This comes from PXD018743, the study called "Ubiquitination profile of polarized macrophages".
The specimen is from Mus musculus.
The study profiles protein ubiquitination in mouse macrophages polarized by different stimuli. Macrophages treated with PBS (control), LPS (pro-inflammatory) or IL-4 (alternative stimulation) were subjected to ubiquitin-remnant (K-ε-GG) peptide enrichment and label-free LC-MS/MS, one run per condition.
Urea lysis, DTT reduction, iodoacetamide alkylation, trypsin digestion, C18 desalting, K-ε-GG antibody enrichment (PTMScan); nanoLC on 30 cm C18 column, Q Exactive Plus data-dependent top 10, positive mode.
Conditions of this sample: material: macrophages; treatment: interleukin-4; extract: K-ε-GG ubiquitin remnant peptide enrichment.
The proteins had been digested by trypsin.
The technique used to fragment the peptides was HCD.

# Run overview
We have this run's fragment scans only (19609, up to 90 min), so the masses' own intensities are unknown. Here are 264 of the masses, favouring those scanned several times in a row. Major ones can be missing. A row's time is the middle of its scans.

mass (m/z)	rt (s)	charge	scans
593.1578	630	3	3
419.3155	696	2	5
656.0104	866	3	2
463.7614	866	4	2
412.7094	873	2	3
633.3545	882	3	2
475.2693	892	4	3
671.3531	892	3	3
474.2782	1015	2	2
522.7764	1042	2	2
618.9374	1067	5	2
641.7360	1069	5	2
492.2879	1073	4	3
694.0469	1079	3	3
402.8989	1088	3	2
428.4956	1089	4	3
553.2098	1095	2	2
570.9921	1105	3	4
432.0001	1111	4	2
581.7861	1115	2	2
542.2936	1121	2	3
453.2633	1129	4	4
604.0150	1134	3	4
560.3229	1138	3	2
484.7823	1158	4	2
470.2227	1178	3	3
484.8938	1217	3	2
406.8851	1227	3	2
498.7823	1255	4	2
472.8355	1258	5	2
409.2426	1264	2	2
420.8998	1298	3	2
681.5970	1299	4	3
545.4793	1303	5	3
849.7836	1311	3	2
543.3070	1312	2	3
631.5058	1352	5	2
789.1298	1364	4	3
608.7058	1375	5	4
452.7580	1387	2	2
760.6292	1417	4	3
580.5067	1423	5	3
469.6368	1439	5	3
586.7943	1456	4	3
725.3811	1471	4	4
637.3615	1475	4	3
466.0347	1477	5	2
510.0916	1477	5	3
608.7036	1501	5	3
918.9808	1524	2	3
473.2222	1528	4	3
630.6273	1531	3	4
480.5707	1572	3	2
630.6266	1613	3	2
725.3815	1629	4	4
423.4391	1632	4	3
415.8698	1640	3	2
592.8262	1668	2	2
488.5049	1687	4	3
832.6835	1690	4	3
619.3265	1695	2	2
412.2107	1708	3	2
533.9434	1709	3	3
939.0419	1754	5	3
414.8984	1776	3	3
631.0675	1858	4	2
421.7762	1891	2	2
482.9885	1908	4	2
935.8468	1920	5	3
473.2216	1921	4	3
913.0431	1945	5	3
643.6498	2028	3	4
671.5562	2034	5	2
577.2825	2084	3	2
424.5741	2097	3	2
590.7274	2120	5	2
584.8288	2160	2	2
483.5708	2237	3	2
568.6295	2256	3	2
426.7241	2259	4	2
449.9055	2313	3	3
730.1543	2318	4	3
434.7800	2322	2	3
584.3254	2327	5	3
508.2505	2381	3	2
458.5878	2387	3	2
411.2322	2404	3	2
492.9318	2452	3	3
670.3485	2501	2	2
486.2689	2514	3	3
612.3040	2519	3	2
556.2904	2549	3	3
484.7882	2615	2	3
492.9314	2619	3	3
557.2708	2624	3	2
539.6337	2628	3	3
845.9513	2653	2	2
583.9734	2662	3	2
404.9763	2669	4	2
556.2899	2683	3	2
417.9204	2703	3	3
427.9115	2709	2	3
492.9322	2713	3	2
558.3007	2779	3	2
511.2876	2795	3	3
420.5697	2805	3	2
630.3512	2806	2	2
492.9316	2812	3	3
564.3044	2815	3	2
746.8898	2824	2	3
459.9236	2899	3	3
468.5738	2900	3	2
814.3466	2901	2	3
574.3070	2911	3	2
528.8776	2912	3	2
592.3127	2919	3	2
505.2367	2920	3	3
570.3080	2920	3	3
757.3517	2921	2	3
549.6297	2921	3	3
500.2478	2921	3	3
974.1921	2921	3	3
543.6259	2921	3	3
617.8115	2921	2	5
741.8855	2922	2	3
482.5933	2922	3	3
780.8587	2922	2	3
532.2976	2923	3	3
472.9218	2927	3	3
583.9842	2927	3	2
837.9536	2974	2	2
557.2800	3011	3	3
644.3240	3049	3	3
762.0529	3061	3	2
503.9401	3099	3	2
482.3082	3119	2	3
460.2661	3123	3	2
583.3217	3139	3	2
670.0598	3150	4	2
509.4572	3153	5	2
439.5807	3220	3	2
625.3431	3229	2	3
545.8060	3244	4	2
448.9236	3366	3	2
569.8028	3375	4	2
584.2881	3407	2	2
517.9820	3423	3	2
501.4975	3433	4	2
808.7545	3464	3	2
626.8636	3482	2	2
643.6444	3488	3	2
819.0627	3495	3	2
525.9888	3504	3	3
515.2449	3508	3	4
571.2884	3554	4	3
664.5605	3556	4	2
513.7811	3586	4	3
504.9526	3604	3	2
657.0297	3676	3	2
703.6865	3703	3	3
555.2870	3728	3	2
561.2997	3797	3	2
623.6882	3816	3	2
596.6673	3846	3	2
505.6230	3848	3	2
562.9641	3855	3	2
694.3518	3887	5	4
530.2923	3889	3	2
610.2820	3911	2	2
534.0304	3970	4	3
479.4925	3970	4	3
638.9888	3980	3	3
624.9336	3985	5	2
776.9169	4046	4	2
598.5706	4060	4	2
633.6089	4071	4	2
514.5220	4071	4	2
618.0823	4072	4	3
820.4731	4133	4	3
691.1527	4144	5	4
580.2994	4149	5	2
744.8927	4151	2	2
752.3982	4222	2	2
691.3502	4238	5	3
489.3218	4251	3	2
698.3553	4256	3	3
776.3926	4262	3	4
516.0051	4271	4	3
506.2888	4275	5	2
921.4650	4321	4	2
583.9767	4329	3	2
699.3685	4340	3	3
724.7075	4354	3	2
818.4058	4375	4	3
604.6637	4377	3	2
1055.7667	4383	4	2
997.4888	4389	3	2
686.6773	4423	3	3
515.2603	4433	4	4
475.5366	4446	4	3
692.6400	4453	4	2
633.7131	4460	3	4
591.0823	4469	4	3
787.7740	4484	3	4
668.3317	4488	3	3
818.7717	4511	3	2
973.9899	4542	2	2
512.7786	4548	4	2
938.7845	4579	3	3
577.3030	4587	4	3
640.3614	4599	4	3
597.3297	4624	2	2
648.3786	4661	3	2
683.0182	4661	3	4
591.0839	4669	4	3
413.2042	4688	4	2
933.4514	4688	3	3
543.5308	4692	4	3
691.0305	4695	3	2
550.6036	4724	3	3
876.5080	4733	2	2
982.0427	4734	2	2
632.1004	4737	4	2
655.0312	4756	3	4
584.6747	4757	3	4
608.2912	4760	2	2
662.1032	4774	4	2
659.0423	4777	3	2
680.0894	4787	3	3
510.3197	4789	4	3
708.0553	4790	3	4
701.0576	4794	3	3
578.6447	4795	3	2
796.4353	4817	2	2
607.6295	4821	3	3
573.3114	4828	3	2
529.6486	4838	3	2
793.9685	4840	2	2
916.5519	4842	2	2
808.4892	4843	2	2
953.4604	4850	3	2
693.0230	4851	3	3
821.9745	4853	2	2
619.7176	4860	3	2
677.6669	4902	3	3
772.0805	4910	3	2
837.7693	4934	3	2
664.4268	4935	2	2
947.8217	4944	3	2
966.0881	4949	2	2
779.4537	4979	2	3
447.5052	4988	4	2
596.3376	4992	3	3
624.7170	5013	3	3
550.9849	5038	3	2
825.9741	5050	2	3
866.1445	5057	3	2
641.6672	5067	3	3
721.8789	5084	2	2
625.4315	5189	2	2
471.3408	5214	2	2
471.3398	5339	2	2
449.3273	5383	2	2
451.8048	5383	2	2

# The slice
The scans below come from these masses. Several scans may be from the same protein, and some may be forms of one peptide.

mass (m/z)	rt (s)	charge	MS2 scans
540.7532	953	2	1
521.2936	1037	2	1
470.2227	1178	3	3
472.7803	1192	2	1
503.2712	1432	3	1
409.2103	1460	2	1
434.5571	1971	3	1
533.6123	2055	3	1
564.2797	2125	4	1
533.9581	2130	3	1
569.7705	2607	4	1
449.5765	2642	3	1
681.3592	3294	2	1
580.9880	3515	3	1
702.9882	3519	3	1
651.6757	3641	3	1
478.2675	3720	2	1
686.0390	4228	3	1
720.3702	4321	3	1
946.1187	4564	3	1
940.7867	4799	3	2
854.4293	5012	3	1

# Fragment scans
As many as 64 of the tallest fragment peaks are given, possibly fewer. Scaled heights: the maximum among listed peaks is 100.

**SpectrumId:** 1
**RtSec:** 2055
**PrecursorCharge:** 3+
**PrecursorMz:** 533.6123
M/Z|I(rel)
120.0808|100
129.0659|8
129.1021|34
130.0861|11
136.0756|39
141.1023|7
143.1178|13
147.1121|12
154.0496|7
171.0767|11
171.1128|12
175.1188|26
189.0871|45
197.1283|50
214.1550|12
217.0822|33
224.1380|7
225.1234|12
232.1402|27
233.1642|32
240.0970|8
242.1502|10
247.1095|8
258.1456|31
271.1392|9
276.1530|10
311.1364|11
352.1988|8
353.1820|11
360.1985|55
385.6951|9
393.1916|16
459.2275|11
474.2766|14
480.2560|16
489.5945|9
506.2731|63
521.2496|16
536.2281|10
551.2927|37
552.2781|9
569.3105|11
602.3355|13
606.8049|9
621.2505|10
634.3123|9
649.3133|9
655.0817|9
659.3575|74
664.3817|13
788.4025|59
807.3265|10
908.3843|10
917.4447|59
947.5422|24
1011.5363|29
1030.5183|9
Peptide: QLQQALEEGK(gg)QGR 0.99
Fragment ions: y1 (175.1188), y2 (232.1402), y3 (360.1985), y4 (602.3355), y5 (659.3575), y6 (788.4025), y7 (917.4447), y7 2+ (459.2275), y8 (1030.5183), y9 2+ (551.2927), b2 (242.1502), b5 (569.3105), y6-H2O 2+ (385.6951), y10-NH3 2+ (606.8049), b2-H2O (224.1380), b2-NH3 (225.1234), b3-H2O (352.1988), b3-NH3 (353.1820), b4-H2O (480.2560), b5-NH3 (552.2781), b6-H2O (664.3817), a2 (214.1550)

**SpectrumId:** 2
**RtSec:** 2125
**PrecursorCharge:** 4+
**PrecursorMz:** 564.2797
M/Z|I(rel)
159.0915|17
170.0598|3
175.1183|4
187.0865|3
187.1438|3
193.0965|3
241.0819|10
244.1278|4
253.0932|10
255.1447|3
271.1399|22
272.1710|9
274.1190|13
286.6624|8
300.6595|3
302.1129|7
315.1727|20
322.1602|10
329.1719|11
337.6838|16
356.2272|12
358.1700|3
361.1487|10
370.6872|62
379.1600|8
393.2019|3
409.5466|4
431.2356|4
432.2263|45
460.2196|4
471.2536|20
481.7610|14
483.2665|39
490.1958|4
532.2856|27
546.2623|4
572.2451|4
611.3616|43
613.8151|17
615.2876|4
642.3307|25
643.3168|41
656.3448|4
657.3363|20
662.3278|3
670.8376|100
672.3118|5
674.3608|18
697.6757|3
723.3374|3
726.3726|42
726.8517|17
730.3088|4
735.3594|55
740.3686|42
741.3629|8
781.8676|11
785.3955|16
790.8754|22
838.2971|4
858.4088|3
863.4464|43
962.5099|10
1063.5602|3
Peptide: LK(gg)DWQEGGYTVHDKPNPR 0.99
Fragment ions: y1 (175.1183), y2 (272.1710), y4 (483.2665), y5 (611.3616), y7 (863.4464), y7 2+ (432.2263), y8 (962.5099), y8 2+ (481.7610), y9 (1063.5602), y9 2+ (532.2856), y10 2+ (613.8151), y10 3+ (409.5466), y11 2+ (642.3307), y12 2+ (670.8376), y13 2+ (735.3594), b2 (356.2272), b3 (471.2536), b4 (657.3363), b4 2+ (329.1719), b5 (785.3955), b5 2+ (393.2019), y2-NH3 (255.1447), y12-NH3 2+ (662.3278), y13-NH3 2+ (726.8517), y14-NH3 2+ (790.8754), internal DK (244.1278), internal HD (253.0932), internal DW-CO (274.1190), internal DW (302.1129), internal K(gg)D (358.1700), internal GGYT (379.1600), internal K(gg)DWQ (672.3118), imm. W (159.0915)

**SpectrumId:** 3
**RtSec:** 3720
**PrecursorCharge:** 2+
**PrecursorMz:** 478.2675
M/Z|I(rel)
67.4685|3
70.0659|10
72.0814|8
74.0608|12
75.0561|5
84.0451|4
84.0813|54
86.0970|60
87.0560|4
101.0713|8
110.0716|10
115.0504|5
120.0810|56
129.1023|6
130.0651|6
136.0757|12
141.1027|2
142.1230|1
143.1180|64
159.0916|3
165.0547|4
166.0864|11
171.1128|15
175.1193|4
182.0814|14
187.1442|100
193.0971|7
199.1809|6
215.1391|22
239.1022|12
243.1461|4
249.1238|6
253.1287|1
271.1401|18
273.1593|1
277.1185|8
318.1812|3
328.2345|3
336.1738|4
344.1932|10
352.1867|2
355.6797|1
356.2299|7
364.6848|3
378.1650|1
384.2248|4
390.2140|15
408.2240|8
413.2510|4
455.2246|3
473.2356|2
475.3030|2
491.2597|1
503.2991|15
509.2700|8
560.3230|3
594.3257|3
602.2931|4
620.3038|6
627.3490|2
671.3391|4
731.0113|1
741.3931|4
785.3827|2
Peptide: TLFK(gg)IGY 0.75 / another sequence or form 0.25
Fragment ions: y1 (182.0814), y2 (239.1022), y3 (352.1867), y4 (594.3257), y5 (741.3931), b2 (215.1391), b3-H2O (344.1932), a1 (74.0608), a2 (187.1442), internal IG-CO (143.1180), internal IG (171.1128), internal K(gg)I-CO (328.2345), internal K(gg)I (356.2299), internal FK(gg) (390.2140), internal K(gg)IG (413.2510), internal LFK(gg) (503.2991), internal FK(gg)IG (560.3230), imm. L/I (86.0970), imm. F (120.0810), imm. Y (136.0757)

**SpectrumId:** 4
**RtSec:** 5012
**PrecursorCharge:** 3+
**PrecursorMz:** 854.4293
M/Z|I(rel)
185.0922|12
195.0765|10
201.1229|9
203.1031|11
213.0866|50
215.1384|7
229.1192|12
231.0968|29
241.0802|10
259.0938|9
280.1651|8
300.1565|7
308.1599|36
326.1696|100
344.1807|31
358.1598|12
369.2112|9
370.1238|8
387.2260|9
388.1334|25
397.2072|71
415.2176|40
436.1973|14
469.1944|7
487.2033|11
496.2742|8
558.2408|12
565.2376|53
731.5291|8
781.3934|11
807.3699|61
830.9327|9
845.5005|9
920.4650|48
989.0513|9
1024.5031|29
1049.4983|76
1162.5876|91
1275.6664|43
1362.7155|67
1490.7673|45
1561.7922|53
Peptide: ETLAVEEEVAQSLLELK(gg)EC(cam)TR 0.99
Fragment ions: y3 (436.1973), y4 (565.2376), y5 (807.3699), y6 (920.4650), y7 (1049.4983), y8 (1162.5876), y9 (1275.6664), y10 (1362.7155), y11 (1490.7673), y12 (1561.7922), y12 2+ (781.3934), y13 2+ (830.9327), y16 2+ (1024.5031), b2 (231.0968), b3 (344.1807), b4 (415.2176), b2-H2O (213.0866), b3-H2O (326.1696), b4-H2O (397.2072), b5-H2O (496.2742), a2 (203.1031), internal SL (201.1229), internal TL (215.1384), internal VE (229.1192), internal EE-H2O (241.0802), internal EE (259.0938), internal AVE (300.1565), internal VEE (358.1598), internal EEE-H2O (370.1238), internal EEE (388.1334), internal VEEE (487.2033)

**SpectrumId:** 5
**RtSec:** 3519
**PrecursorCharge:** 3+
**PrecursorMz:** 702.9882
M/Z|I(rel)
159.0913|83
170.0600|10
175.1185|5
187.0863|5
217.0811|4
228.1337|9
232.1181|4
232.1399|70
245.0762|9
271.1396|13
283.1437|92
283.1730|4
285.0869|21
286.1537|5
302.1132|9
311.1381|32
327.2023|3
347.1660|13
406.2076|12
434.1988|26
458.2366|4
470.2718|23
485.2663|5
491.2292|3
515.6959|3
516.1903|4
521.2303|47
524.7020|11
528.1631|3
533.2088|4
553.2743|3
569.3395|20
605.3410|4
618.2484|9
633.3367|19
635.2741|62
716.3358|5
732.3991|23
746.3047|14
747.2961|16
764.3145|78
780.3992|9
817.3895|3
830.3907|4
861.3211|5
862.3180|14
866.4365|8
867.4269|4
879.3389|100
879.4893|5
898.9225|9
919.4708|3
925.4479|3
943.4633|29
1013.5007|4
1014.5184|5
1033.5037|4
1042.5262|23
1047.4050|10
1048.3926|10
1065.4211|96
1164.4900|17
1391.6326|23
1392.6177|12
Peptide: YFYK(gg)GGLVWDENSSDGR 0.99
Fragment ions: y1 (175.1185), y2 (232.1399), y3 (347.1660), y4 (434.1988), y5 (521.2303), y6 (635.2741), y7 (764.3145), y8 (879.3389), y9 (1065.4211), y9 2+ (533.2088), y10 (1164.4900), y14 2+ (817.3895), y15 2+ (898.9225), b2 (311.1381), b4 (716.3358), b6 (830.3907), b7 (943.4633), b8 (1042.5262), y6-NH3 (618.2484), y7-H2O (746.3047), y7-NH3 (747.2961), y8-H2O (861.3211), y8-NH3 (862.3180), y9-H2O (1047.4050), y9-NH3 (1048.3926), y9-NH3 2+ (524.7020), b7-H2O (925.4479), a2 (283.1437), internal DE-CO (217.0811), internal GGL (228.1337), internal DE (245.0762), internal VW (286.1537), internal WD (302.1132), internal GGLV (327.2023), internal YK(gg) (406.2076), internal K(gg)GGL (470.2718), internal FYK(gg) (553.2743), imm. W (159.0913)

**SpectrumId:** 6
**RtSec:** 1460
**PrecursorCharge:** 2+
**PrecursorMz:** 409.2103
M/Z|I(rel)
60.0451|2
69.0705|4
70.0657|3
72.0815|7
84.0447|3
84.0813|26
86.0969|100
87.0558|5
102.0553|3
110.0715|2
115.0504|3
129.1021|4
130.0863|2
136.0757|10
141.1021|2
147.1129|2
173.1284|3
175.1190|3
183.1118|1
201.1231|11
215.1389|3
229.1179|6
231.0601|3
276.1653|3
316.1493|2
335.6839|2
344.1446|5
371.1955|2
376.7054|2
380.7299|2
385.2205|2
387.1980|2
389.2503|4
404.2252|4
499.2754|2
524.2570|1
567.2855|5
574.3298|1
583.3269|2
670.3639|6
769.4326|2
Peptide: no peptide assigned

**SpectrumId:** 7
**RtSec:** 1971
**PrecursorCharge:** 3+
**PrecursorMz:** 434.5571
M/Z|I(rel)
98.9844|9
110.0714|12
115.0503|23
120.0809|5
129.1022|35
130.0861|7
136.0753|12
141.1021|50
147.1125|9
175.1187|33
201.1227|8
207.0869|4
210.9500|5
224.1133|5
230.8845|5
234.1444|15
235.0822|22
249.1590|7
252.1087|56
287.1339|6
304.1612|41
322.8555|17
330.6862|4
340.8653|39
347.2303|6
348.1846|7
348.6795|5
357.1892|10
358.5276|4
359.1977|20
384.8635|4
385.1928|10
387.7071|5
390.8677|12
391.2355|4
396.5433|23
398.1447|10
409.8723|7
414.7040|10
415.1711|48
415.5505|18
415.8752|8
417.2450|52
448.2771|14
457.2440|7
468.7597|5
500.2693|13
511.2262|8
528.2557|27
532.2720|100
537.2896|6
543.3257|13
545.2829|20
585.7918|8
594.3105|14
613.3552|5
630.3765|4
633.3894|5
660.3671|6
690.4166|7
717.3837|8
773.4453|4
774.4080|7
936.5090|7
Peptide: NHYLK(gg)DIER 0.99
Fragment ions: y1 (175.1187), y2 (304.1612), y3 (417.2450), y4 (532.2720), y5 (774.4080), y5 2+ (387.7071), y8 2+ (594.3105), y8 3+ (396.5433), b2 (252.1087), b3 (415.1711), b4 (528.2557), y2-NH3 (287.1339), y8-NH3 2+ (585.7918), b2-NH3 (235.0822), b3-NH3 (398.1447), b4-NH3 (511.2262), a2 (224.1133), imm. H (110.0714), imm. Y (136.0753)

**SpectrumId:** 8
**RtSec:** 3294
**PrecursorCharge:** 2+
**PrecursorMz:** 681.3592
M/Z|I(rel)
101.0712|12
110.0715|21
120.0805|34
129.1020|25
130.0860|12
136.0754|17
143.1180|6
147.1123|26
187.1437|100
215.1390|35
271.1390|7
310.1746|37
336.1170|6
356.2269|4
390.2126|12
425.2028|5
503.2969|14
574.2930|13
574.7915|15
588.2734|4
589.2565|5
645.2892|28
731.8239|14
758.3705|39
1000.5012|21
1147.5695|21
Peptide: TLFK(gg)IGYDYK 0.99
Fragment ions: y1 (147.1123), y2 (310.1746), y3 (425.2028), y4 (588.2734), y5 (645.2892), y6 (758.3705), y7 (1000.5012), y8 (1147.5695), y8 2+ (574.2930), b2 (215.1390), y1-H2O (129.1020), y1-NH3 (130.0860), a2 (187.1437), internal GYD (336.1170), internal K(gg)I (356.2269), internal FK(gg) (390.2126), internal LFK(gg) (503.2969), imm. F (120.0805), imm. Y (136.0754), y8 2+ isotope (574.7915)

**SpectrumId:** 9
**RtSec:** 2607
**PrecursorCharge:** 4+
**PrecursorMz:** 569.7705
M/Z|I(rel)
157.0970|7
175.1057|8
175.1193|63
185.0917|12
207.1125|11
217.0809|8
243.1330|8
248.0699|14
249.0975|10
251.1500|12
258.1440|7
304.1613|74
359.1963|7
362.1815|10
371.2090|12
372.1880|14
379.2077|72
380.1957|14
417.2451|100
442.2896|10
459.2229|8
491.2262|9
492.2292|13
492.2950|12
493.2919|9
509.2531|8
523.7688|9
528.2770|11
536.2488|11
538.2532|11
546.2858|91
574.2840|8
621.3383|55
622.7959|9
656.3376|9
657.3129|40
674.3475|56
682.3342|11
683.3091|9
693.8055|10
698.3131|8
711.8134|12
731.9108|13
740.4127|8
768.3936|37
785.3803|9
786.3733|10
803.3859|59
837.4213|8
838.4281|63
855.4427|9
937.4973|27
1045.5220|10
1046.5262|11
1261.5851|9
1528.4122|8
Peptide: IQHLEFSC(cam)SEK(gg)EQEIER 0.99
Fragment ions: y1 (175.1193), y2 (304.1613), y3 (417.2451), y4 (546.2858), y5 (674.3475), y6 (803.3859), y7 (1045.5220), y9 (1261.5851), b3 (379.2077), b4 (492.2950), b5 (621.3383), b6 (768.3936), b7 (855.4427), y4-H2O (528.2770), y5-H2O (656.3376), y5-NH3 (657.3129), y6-H2O (785.3803), y6-NH3 (786.3733), y9-NH3 2+ (622.7959), b3-NH3 (362.1815), b7-H2O (837.4213), a6 (740.4127), internal SE (217.0809), internal LE (243.1330), internal SC(cam) (248.0699), internal HL (251.1500), internal EK(gg) (372.1880), internal SEK(gg) (459.2229), y7 isotope (1046.5262)

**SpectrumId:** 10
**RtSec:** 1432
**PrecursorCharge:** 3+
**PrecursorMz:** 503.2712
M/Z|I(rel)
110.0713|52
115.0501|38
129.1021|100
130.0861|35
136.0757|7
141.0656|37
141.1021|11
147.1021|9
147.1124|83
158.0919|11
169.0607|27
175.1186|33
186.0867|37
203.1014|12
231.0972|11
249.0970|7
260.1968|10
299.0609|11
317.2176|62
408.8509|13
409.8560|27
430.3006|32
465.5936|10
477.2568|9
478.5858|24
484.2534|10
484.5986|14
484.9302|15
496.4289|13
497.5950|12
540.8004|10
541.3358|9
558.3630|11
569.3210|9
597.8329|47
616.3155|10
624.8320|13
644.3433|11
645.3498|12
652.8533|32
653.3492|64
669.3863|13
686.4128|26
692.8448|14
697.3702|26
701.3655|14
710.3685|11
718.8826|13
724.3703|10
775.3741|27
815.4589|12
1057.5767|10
Peptide: ANQHK(gg)EQQLGLK 0.99
Fragment ions: y1 (147.1124), y2 (260.1968), y3 (317.2176), y4 (430.3006), y5 (558.3630), y6 (686.4128), y7 (815.4589), y9 2+ (597.8329), y11 2+ (718.8826), b2 (186.0867), y1-H2O (129.1021), y1-NH3 (130.0861), y5-NH3 (541.3358), y6-NH3 (669.3863), y10-H2O 2+ (652.8533), y10-NH3 2+ (653.3492), y11-NH3 2+ (710.3685), b2-NH3 (169.0607), a2 (158.0919), precursor-NH3 3+ (497.5950), imm. H (110.0713)

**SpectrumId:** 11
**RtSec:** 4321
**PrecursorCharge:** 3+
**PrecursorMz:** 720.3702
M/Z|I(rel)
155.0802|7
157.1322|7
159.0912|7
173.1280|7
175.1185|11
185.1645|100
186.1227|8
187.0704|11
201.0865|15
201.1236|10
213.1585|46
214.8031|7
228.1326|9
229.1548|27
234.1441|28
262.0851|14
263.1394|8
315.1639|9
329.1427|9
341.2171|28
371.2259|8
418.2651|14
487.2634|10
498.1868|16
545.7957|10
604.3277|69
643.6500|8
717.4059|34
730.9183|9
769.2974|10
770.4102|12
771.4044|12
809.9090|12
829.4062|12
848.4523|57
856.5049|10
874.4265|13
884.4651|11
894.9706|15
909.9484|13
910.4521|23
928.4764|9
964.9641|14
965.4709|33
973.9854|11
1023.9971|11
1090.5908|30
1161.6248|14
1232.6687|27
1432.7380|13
Peptide: IVQAEGEAEAAK(gg)MLGEALSK 0.99
Fragment ions: y2 (234.1441), y4 (418.2651), y6 (604.3277), y7 (717.4059), y8 (848.4523), y9 (1090.5908), y9 2+ (545.7957), y10 (1161.6248), y11 (1232.6687), y13 (1432.7380), y15 2+ (809.9090), y16 2+ (874.4265), y17 2+ (909.9484), y18 2+ (973.9854), b2 (213.1585), b3 (341.2171), y4-NH3 2+ (201.1236), y18-H2O 2+ (964.9641), y18-NH3 2+ (965.4709), a2 (185.1645), internal EG (187.0704), internal AE (201.0865), internal VQ (228.1326), internal QAE (329.1427), y17 2+ isotope (910.4521)

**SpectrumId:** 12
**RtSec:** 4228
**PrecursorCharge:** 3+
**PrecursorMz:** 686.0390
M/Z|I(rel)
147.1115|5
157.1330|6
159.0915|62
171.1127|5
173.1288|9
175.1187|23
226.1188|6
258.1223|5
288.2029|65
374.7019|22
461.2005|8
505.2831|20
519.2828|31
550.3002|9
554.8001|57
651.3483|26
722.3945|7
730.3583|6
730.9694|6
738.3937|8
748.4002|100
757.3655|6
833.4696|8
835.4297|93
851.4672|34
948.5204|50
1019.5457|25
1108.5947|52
Peptide: K(gg)ASHLSLWAISPTFDLR 0.99
Fragment ions: y1 (175.1187), y2 (288.2029), y4 (550.3002), y6 (748.4002), y6 2+ (374.7019), y7 (835.4297), y8 (948.5204), y9 (1019.5457), b5 (651.3483), b6 (738.3937), b7 (851.4672), b8 2+ (519.2828), b9 (1108.5947), b9 2+ (554.8001), b7-H2O (833.4696), internal WA (258.1223), internal PTFD (461.2005), imm. W (159.0915)

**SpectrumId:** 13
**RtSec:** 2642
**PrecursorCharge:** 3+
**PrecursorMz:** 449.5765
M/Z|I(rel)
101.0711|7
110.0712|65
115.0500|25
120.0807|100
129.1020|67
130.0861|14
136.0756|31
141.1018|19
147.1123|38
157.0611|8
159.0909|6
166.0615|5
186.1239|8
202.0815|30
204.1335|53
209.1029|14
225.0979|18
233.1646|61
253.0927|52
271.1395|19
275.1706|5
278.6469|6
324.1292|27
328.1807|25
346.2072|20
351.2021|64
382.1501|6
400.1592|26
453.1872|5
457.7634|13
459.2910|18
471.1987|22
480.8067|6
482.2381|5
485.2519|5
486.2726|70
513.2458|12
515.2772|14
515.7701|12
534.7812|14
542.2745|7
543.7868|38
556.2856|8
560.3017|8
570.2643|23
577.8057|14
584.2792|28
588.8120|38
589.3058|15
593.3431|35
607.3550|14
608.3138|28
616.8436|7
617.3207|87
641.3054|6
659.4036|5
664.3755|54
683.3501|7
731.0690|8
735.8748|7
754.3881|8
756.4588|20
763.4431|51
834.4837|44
Peptide: LFDHAVAK(gg)FGK 0.99
Fragment ions: y1 (147.1123), y2 (204.1335), y3 (351.2021), y4 (593.3431), y5 (664.3755), y6 (763.4431), y7 (834.4837), y8 2+ (486.2726), y9 2+ (543.7868), y10 2+ (617.3207), b4 (513.2458), b5 (584.2792), b6 (683.3501), b7 (754.3881), y1-H2O (129.1020), y1-NH3 (130.0861), y2-H2O (186.1239), y9-H2O 2+ (534.7812), y10-H2O 2+ (608.3138), a2 (233.1646), a4 (485.2519), a5 (556.2856), internal HA (209.1029), internal DH-CO (225.0979), internal DH (253.0927), internal DHA (324.1292), internal FDH (400.1592), internal FDHA (471.1987), imm. H (110.0712), imm. F (120.0807)

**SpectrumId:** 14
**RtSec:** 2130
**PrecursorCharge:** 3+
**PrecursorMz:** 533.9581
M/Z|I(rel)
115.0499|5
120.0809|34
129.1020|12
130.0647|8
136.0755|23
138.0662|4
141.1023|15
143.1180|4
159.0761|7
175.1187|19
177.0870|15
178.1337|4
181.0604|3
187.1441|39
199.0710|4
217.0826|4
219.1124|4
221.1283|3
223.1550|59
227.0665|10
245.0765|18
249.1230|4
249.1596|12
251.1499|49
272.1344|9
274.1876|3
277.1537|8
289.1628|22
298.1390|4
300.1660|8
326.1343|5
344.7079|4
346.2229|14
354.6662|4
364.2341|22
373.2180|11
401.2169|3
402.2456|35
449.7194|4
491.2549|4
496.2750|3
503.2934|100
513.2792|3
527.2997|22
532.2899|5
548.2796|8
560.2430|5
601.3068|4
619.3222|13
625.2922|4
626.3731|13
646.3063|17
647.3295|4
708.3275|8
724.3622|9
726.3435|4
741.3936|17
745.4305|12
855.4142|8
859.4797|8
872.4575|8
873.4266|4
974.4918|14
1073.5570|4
Peptide: HIIYVDNK(gg)TINR 0.99
Fragment ions: y1 (175.1187), y2 (289.1628), y3 (402.2456), y4 (503.2934), y5 (745.4305), y5 2+ (373.2180), y6 (859.4797), y7 (974.4918), y8 (1073.5570), b2 (251.1499), b3 (364.2341), b4 (527.2997), b5 (626.3731), b6 (741.3936), y2-NH3 (272.1344), b3-H2O (346.2229), a2 (223.1550), internal IY-CO (249.1596), internal IY (277.1537), imm. Y (136.0755)

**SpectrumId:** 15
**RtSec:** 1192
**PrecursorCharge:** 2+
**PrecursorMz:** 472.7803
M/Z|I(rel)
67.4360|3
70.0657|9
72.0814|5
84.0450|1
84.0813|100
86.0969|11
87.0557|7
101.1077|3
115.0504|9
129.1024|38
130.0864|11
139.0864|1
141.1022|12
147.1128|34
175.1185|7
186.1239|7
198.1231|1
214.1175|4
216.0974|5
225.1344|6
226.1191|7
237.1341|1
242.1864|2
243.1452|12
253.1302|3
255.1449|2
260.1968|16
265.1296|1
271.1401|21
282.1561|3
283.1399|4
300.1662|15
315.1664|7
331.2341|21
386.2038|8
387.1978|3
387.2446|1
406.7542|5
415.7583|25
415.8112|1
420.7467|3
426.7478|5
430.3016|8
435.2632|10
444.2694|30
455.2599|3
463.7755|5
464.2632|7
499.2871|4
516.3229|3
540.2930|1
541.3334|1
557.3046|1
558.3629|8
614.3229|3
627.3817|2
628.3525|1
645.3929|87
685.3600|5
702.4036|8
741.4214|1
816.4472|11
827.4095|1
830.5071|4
Peptide: GK(gg)SQVALK 0.99
Fragment ions: y1 (147.1128), y2 (260.1968), y3 (331.2341), y4 (430.3016), y5 (558.3629), y6 (645.3929), y7 2+ (444.2694), b2 (300.1662), b3 (387.1978), b5 (614.3229), b6 (685.3600), y1-H2O (129.1024), y1-NH3 (130.0864), y2-H2O (242.1864), y5-NH3 (541.3334), y6-H2O (627.3817), y7-H2O 2+ (435.2632), b2-H2O (282.1561), b2-NH3 (283.1399), precursor-H2O 2+ (463.7755), precursor-NH3 2+ (464.2632), internal SQ (216.0974), internal SQV (315.1664), internal SQVA (386.2038), internal K(gg)SQV (557.3046), imm. V (72.0814), imm. Q-NH3 (84.0450), imm. K-NH3 (84.0813), imm. L/I (86.0969), imm. K (101.1077)

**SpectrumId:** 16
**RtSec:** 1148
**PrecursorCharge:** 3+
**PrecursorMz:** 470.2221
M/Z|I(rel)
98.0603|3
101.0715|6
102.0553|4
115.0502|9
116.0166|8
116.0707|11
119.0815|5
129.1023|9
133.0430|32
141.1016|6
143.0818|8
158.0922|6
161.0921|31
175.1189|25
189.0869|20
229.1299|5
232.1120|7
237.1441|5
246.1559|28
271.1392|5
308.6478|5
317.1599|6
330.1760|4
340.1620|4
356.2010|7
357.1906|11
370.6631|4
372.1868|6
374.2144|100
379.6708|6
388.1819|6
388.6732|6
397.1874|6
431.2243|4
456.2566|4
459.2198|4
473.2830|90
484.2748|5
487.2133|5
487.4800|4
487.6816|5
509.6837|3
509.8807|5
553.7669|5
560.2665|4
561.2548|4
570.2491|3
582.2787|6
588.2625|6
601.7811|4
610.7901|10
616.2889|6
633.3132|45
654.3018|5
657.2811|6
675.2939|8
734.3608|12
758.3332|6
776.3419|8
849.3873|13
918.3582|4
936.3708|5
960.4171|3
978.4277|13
Peptide: TSK(gg)EDTC(cam)VQAR 0.99
Fragment ions: y1 (175.1189), y2 (246.1559), y3 (374.2144), y4 (473.2830), y4 2+ (237.1441), y5 (633.3132), y5 2+ (317.1599), y6 (734.3608), y7 (849.3873), y8 (978.4277), y9 2+ (610.7901), y10 2+ (654.3018), b2 (189.0869), b3 (431.2243), b4 (560.2665), b5 (675.2939), b6 (776.3419), b6 2+ (388.6732), b7 (936.3708), y1-NH3 (158.0922), y2-NH3 (229.1299), y3-H2O (356.2010), y3-NH3 (357.1906), y4-NH3 (456.2566), y5-NH3 (616.2889), y5-NH3 2+ (308.6478), y8-H2O (960.4171), y9-H2O 2+ (601.7811), b5-H2O (657.2811), b6-H2O (758.3332), b6-H2O 2+ (379.6708), b7-H2O (918.3582), a2 (161.0921), internal SK(gg) (330.1760), internal K(gg)E (372.1868), internal SK(gg)E (459.2198), internal K(gg)ED (487.2133), internal K(gg)EDT (588.2625), imm. Q (101.0715), imm. E (102.0553), imm. C(cam) (133.0430)

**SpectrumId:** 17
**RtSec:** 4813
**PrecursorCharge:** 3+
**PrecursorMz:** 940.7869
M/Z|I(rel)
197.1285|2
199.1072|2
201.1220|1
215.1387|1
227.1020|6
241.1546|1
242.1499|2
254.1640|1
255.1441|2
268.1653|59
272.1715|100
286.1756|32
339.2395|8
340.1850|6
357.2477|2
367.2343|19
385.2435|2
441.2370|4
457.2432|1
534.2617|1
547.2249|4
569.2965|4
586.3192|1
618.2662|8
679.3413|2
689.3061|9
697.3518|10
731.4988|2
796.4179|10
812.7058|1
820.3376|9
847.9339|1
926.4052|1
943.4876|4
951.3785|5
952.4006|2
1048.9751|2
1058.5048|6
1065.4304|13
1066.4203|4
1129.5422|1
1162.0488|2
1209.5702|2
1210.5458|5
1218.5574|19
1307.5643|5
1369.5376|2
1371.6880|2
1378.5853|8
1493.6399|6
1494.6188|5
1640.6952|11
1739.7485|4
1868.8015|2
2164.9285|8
Peptide: ALTVPELTQQVFDAK(gg)NMMAAC(cam)DPR 0.99
Fragment ions: y2 (272.1715), y4 (547.2249), y5 (618.2662), y6 (689.3061), y7 (820.3376), y8 (951.3785), y9 (1065.4304), y10 (1307.5643), y11 (1378.5853), y12 (1493.6399), y13 (1640.6952), y14 (1739.7485), y17 2+ (1048.9751), y20 2+ (1218.5574), b3 (286.1756), b4 (385.2435), y2-NH3 (255.1441), y20-H2O 2+ (1209.5702), b3-H2O (268.1653), b4-H2O (367.2343), a4 (357.2477), internal VP (197.1285), internal PE-CO (199.1072), internal TV (201.1220), internal LT (215.1387), internal PE (227.1020), internal PEL (340.1850), internal PELT (441.2370), internal TQQV (457.2432), internal PELTQ (569.2965), internal PELTQQ (697.3518)

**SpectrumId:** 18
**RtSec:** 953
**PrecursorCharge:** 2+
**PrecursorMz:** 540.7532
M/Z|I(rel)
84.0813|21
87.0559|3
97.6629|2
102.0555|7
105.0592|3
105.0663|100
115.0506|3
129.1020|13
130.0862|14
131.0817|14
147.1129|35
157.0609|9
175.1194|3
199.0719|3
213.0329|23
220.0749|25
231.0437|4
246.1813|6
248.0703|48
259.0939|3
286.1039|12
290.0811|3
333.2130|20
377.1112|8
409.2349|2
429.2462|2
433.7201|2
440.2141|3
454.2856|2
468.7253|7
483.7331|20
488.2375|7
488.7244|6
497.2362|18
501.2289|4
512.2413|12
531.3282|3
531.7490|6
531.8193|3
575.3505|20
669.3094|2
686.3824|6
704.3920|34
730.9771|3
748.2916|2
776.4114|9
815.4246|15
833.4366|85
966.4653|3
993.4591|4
Peptide: SC(cam)EEK(gg)SVK 0.99
Fragment ions: y1 (147.1129), y2 (246.1813), y3 (333.2130), y4 (575.3505), y5 (704.3920), y6 (833.4366), y7 (993.4591), y7 2+ (497.2362), b2 (248.0703), b3 (377.1112), b5 (748.2916), y1-H2O (129.1020), y1-NH3 (130.0862), y5-H2O (686.3824), y6-H2O (815.4246), y7-NH3 2+ (488.7244), a2 (220.0749), precursor-H2O 2+ (531.7490), internal EE (259.0939), internal C(cam)E (290.0811), internal K(gg)SV (429.2462), internal EEK(gg) (501.2289), imm. K-NH3 (84.0813), imm. E (102.0555)

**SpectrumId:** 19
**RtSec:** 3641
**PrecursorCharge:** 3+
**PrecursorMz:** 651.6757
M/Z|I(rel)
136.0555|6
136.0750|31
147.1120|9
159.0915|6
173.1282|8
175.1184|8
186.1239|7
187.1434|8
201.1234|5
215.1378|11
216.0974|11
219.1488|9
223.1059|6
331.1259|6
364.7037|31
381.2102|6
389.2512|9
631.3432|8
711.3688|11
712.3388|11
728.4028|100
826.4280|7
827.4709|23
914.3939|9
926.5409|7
Peptide: SDQSYVISFVVPNQK(gg)K 0.90
Fragment ions: y1 (147.1120), y2 (389.2512), y4 (631.3432), y5 (728.4028), y5 2+ (364.7037), y6 (827.4709), y7 (926.5409), b3 (331.1259), y5-NH3 (711.3688), internal IS-CO (173.1282), internal IS (201.1234), internal QS (216.0974), imm. Y (136.0750)

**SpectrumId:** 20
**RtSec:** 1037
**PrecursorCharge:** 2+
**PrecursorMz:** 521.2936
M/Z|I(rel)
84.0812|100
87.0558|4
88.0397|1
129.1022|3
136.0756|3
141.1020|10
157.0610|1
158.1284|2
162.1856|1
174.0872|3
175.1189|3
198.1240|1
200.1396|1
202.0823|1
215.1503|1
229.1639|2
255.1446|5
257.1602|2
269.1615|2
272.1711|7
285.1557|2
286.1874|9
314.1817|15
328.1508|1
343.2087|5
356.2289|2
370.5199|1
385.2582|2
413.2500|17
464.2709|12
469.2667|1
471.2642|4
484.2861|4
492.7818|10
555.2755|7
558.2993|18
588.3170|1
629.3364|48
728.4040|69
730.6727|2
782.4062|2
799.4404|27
Peptide: K(gg)AVASQAPR 0.99
Fragment ions: y1 (175.1189), y2 (272.1711), y3 (343.2087), y4 (471.2642), y5 (558.2993), y6 (629.3364), y7 (728.4040), y8 (799.4404), b2 (314.1817), b3 (413.2500), b4 (484.2861), y2-NH3 (255.1446), a1 (215.1503), a2 (286.1874), a3 (385.2582)

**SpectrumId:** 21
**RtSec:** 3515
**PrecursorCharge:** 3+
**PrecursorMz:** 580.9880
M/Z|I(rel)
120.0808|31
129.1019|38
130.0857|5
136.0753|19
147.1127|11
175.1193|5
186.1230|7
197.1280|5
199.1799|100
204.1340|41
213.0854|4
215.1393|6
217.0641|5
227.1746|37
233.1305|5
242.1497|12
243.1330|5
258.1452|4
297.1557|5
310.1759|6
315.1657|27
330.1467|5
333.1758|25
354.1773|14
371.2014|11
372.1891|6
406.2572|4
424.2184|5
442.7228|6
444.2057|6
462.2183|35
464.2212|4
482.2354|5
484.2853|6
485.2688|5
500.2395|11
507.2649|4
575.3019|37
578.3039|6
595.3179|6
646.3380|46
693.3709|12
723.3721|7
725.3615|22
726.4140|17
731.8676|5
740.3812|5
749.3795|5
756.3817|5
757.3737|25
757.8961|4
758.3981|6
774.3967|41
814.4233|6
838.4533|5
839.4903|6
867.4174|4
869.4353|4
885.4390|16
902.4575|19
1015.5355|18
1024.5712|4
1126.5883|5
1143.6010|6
Peptide: LLEK(gg)QLQQALEEGK 0.99
Fragment ions: y1 (147.1127), y2 (204.1340), y3 (333.1758), y4 (462.2183), y5 (575.3019), y6 (646.3380), y7 (774.3967), y8 (902.4575), y9 (1015.5355), y10 (1143.6010), y11 2+ (693.3709), y12 2+ (757.8961), y13 2+ (814.4233), b2 (227.1746), b5 (726.4140), b6 (839.4903), b7 2+ (484.2853), y1-H2O (129.1019), y1-NH3 (130.0857), y2-H2O (186.1230), y3-H2O (315.1657), y4-H2O (444.2057), y7-H2O (756.3817), y7-NH3 (757.3737), y8-NH3 (885.4390), y8-H2O 2+ (442.7228), y12-NH3 2+ (749.3795), a2 (199.1799), internal LE-CO (215.1393), internal QL (242.1497), internal LE (243.1330), internal EK(gg)-H2O (354.1773), internal K(gg)Q (371.2014), internal EK(gg) (372.1891), internal LEK(gg) (485.2688), y12 2+ isotope (758.3981)

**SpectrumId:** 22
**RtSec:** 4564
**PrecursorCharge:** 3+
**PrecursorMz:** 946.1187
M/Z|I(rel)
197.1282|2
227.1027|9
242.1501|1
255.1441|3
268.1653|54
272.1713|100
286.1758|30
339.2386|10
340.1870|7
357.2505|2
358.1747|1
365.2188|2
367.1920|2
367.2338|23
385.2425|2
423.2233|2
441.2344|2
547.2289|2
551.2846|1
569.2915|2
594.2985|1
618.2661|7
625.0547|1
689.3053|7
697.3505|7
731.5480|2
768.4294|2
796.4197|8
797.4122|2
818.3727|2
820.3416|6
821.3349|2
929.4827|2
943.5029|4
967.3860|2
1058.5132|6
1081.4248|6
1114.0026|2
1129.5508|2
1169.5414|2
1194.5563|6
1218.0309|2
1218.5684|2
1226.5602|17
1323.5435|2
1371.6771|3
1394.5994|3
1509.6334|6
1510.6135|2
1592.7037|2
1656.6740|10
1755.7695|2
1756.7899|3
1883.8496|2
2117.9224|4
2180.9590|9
Compared with scan 17, this peptide measures about 16.00 Da heavier. Recurring here: scan 17's b3, b4, y2, y4, y5, y6 and y7. Moved by the same mass: that scan's y8 to 967.3860, y9 to 1081.4248, y10 to 1323.5435, y11 to 1394.5994, y12 to 1509.6334.
Peptide: ALTVPELTQQVFDAK(gg)NM(ox)MAAC(cam)DPR 0.98
Fragment ions: y2 (272.1713), y4 (547.2289), y5 (618.2661), y6 (689.3053), y7 (820.3416), y8 (967.3860), y9 (1081.4248), y10 (1323.5435), y11 (1394.5994), y12 (1509.6334), y13 (1656.6740), y14 (1755.7695), y15 (1883.8496), y20 2+ (1226.5602), b3 (286.1758), b4 (385.2425), y2-NH3 (255.1441), y13-CH4SO (1592.7037), y20-CH4SO 2+ (1194.5563), y20-NH3 2+ (1218.0309), b3-H2O (268.1653), b4-H2O (367.2338), a4 (357.2505), internal VP (197.1282), internal PE (227.1027), internal PEL (340.1870), internal TQQ (358.1747), internal PELT (441.2344), internal PELTQ (569.2915), internal PELTQQ (697.3505)

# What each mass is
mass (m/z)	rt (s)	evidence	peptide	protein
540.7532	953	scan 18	SC(cam)EEK(gg)SVK	Clk3
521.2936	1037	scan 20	K(gg)AVASQAPR	Pclaf
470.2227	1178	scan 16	TSK(gg)EDTC(cam)VQAR	Spc24
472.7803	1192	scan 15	GK(gg)SQVALK	Clk3
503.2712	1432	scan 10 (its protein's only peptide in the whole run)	ANQHK(gg)EQQLGLK	Cops7a (rests on one peptide)
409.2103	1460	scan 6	not assigned	-
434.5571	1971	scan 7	NHYLK(gg)DIER	Acsl4
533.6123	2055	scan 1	QLQQALEEGK(gg)QGR	Iffo1
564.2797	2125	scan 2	LK(gg)DWQEGGYTVHDKPNPR	Acsl4
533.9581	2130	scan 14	HIIYVDNK(gg)TINR	Acsl4
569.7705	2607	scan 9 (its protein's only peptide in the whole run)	IQHLEFSC(cam)SEK(gg)EQEIER	Hvcn1 (rests on one peptide)
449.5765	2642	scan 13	LFDHAVAK(gg)FGK	Acsl4
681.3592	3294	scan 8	TLFK(gg)IGYDYK	Acsl4
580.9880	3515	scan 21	LLEK(gg)QLQQALEEGK	Iffo1
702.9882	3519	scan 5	YFYK(gg)GGLVWDENSSDGR	Clk3
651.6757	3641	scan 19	SDQSYVISFVVPNQK(gg)K	Acsl4
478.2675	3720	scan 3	TLFK(gg)IGY (uncertain)	Acsl4, if the peptide is right
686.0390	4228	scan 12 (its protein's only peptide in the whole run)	K(gg)ASHLSLWAISPTFDLR	Rnf135 (rests on one peptide)
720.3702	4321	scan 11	IVQAEGEAEAAK(gg)MLGEALSK	Phb2
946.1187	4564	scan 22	ALTVPELTQQVFDAK(gg)NM(ox)MAAC(cam)DPR	Tubb5
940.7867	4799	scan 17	ALTVPELTQQVFDAK(gg)NMMAAC(cam)DPR	Tubb5
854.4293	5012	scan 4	ETLAVEEEVAQSLLELK(gg)EC(cam)TR	Spc24

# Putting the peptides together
- Scans 1 and 21: 2 peptides of Non-homologous end joining factor IFFO1 (Iffo1, Q8BXL9). These scans cover residues 100-116 of its 562 residues.
- Scans 2, 7, 8, 13, 14 and 19: 6 peptides of Long-chain-fatty-acid--CoA ligase 4 (Acsl4, Q9QUJ7). These scans cover residues 82-92, 224-235, 398-407, 499-516, 607-622 and 698-706 of its 711 residues. Scan 3 may belong here too.
- Scans 4 and 16: 2 peptides of Kinetochore protein Spc24 (Spc24, Q9D083). These scans cover residues 54-74 and 90-100 of its 201 residues.
- Scans 5, 15 and 18: 3 peptides of Dual specificity protein kinase CLK3 (Clk3, O35492). These scans cover residues 179-186, 305-312 and 406-422 of its 490 residues.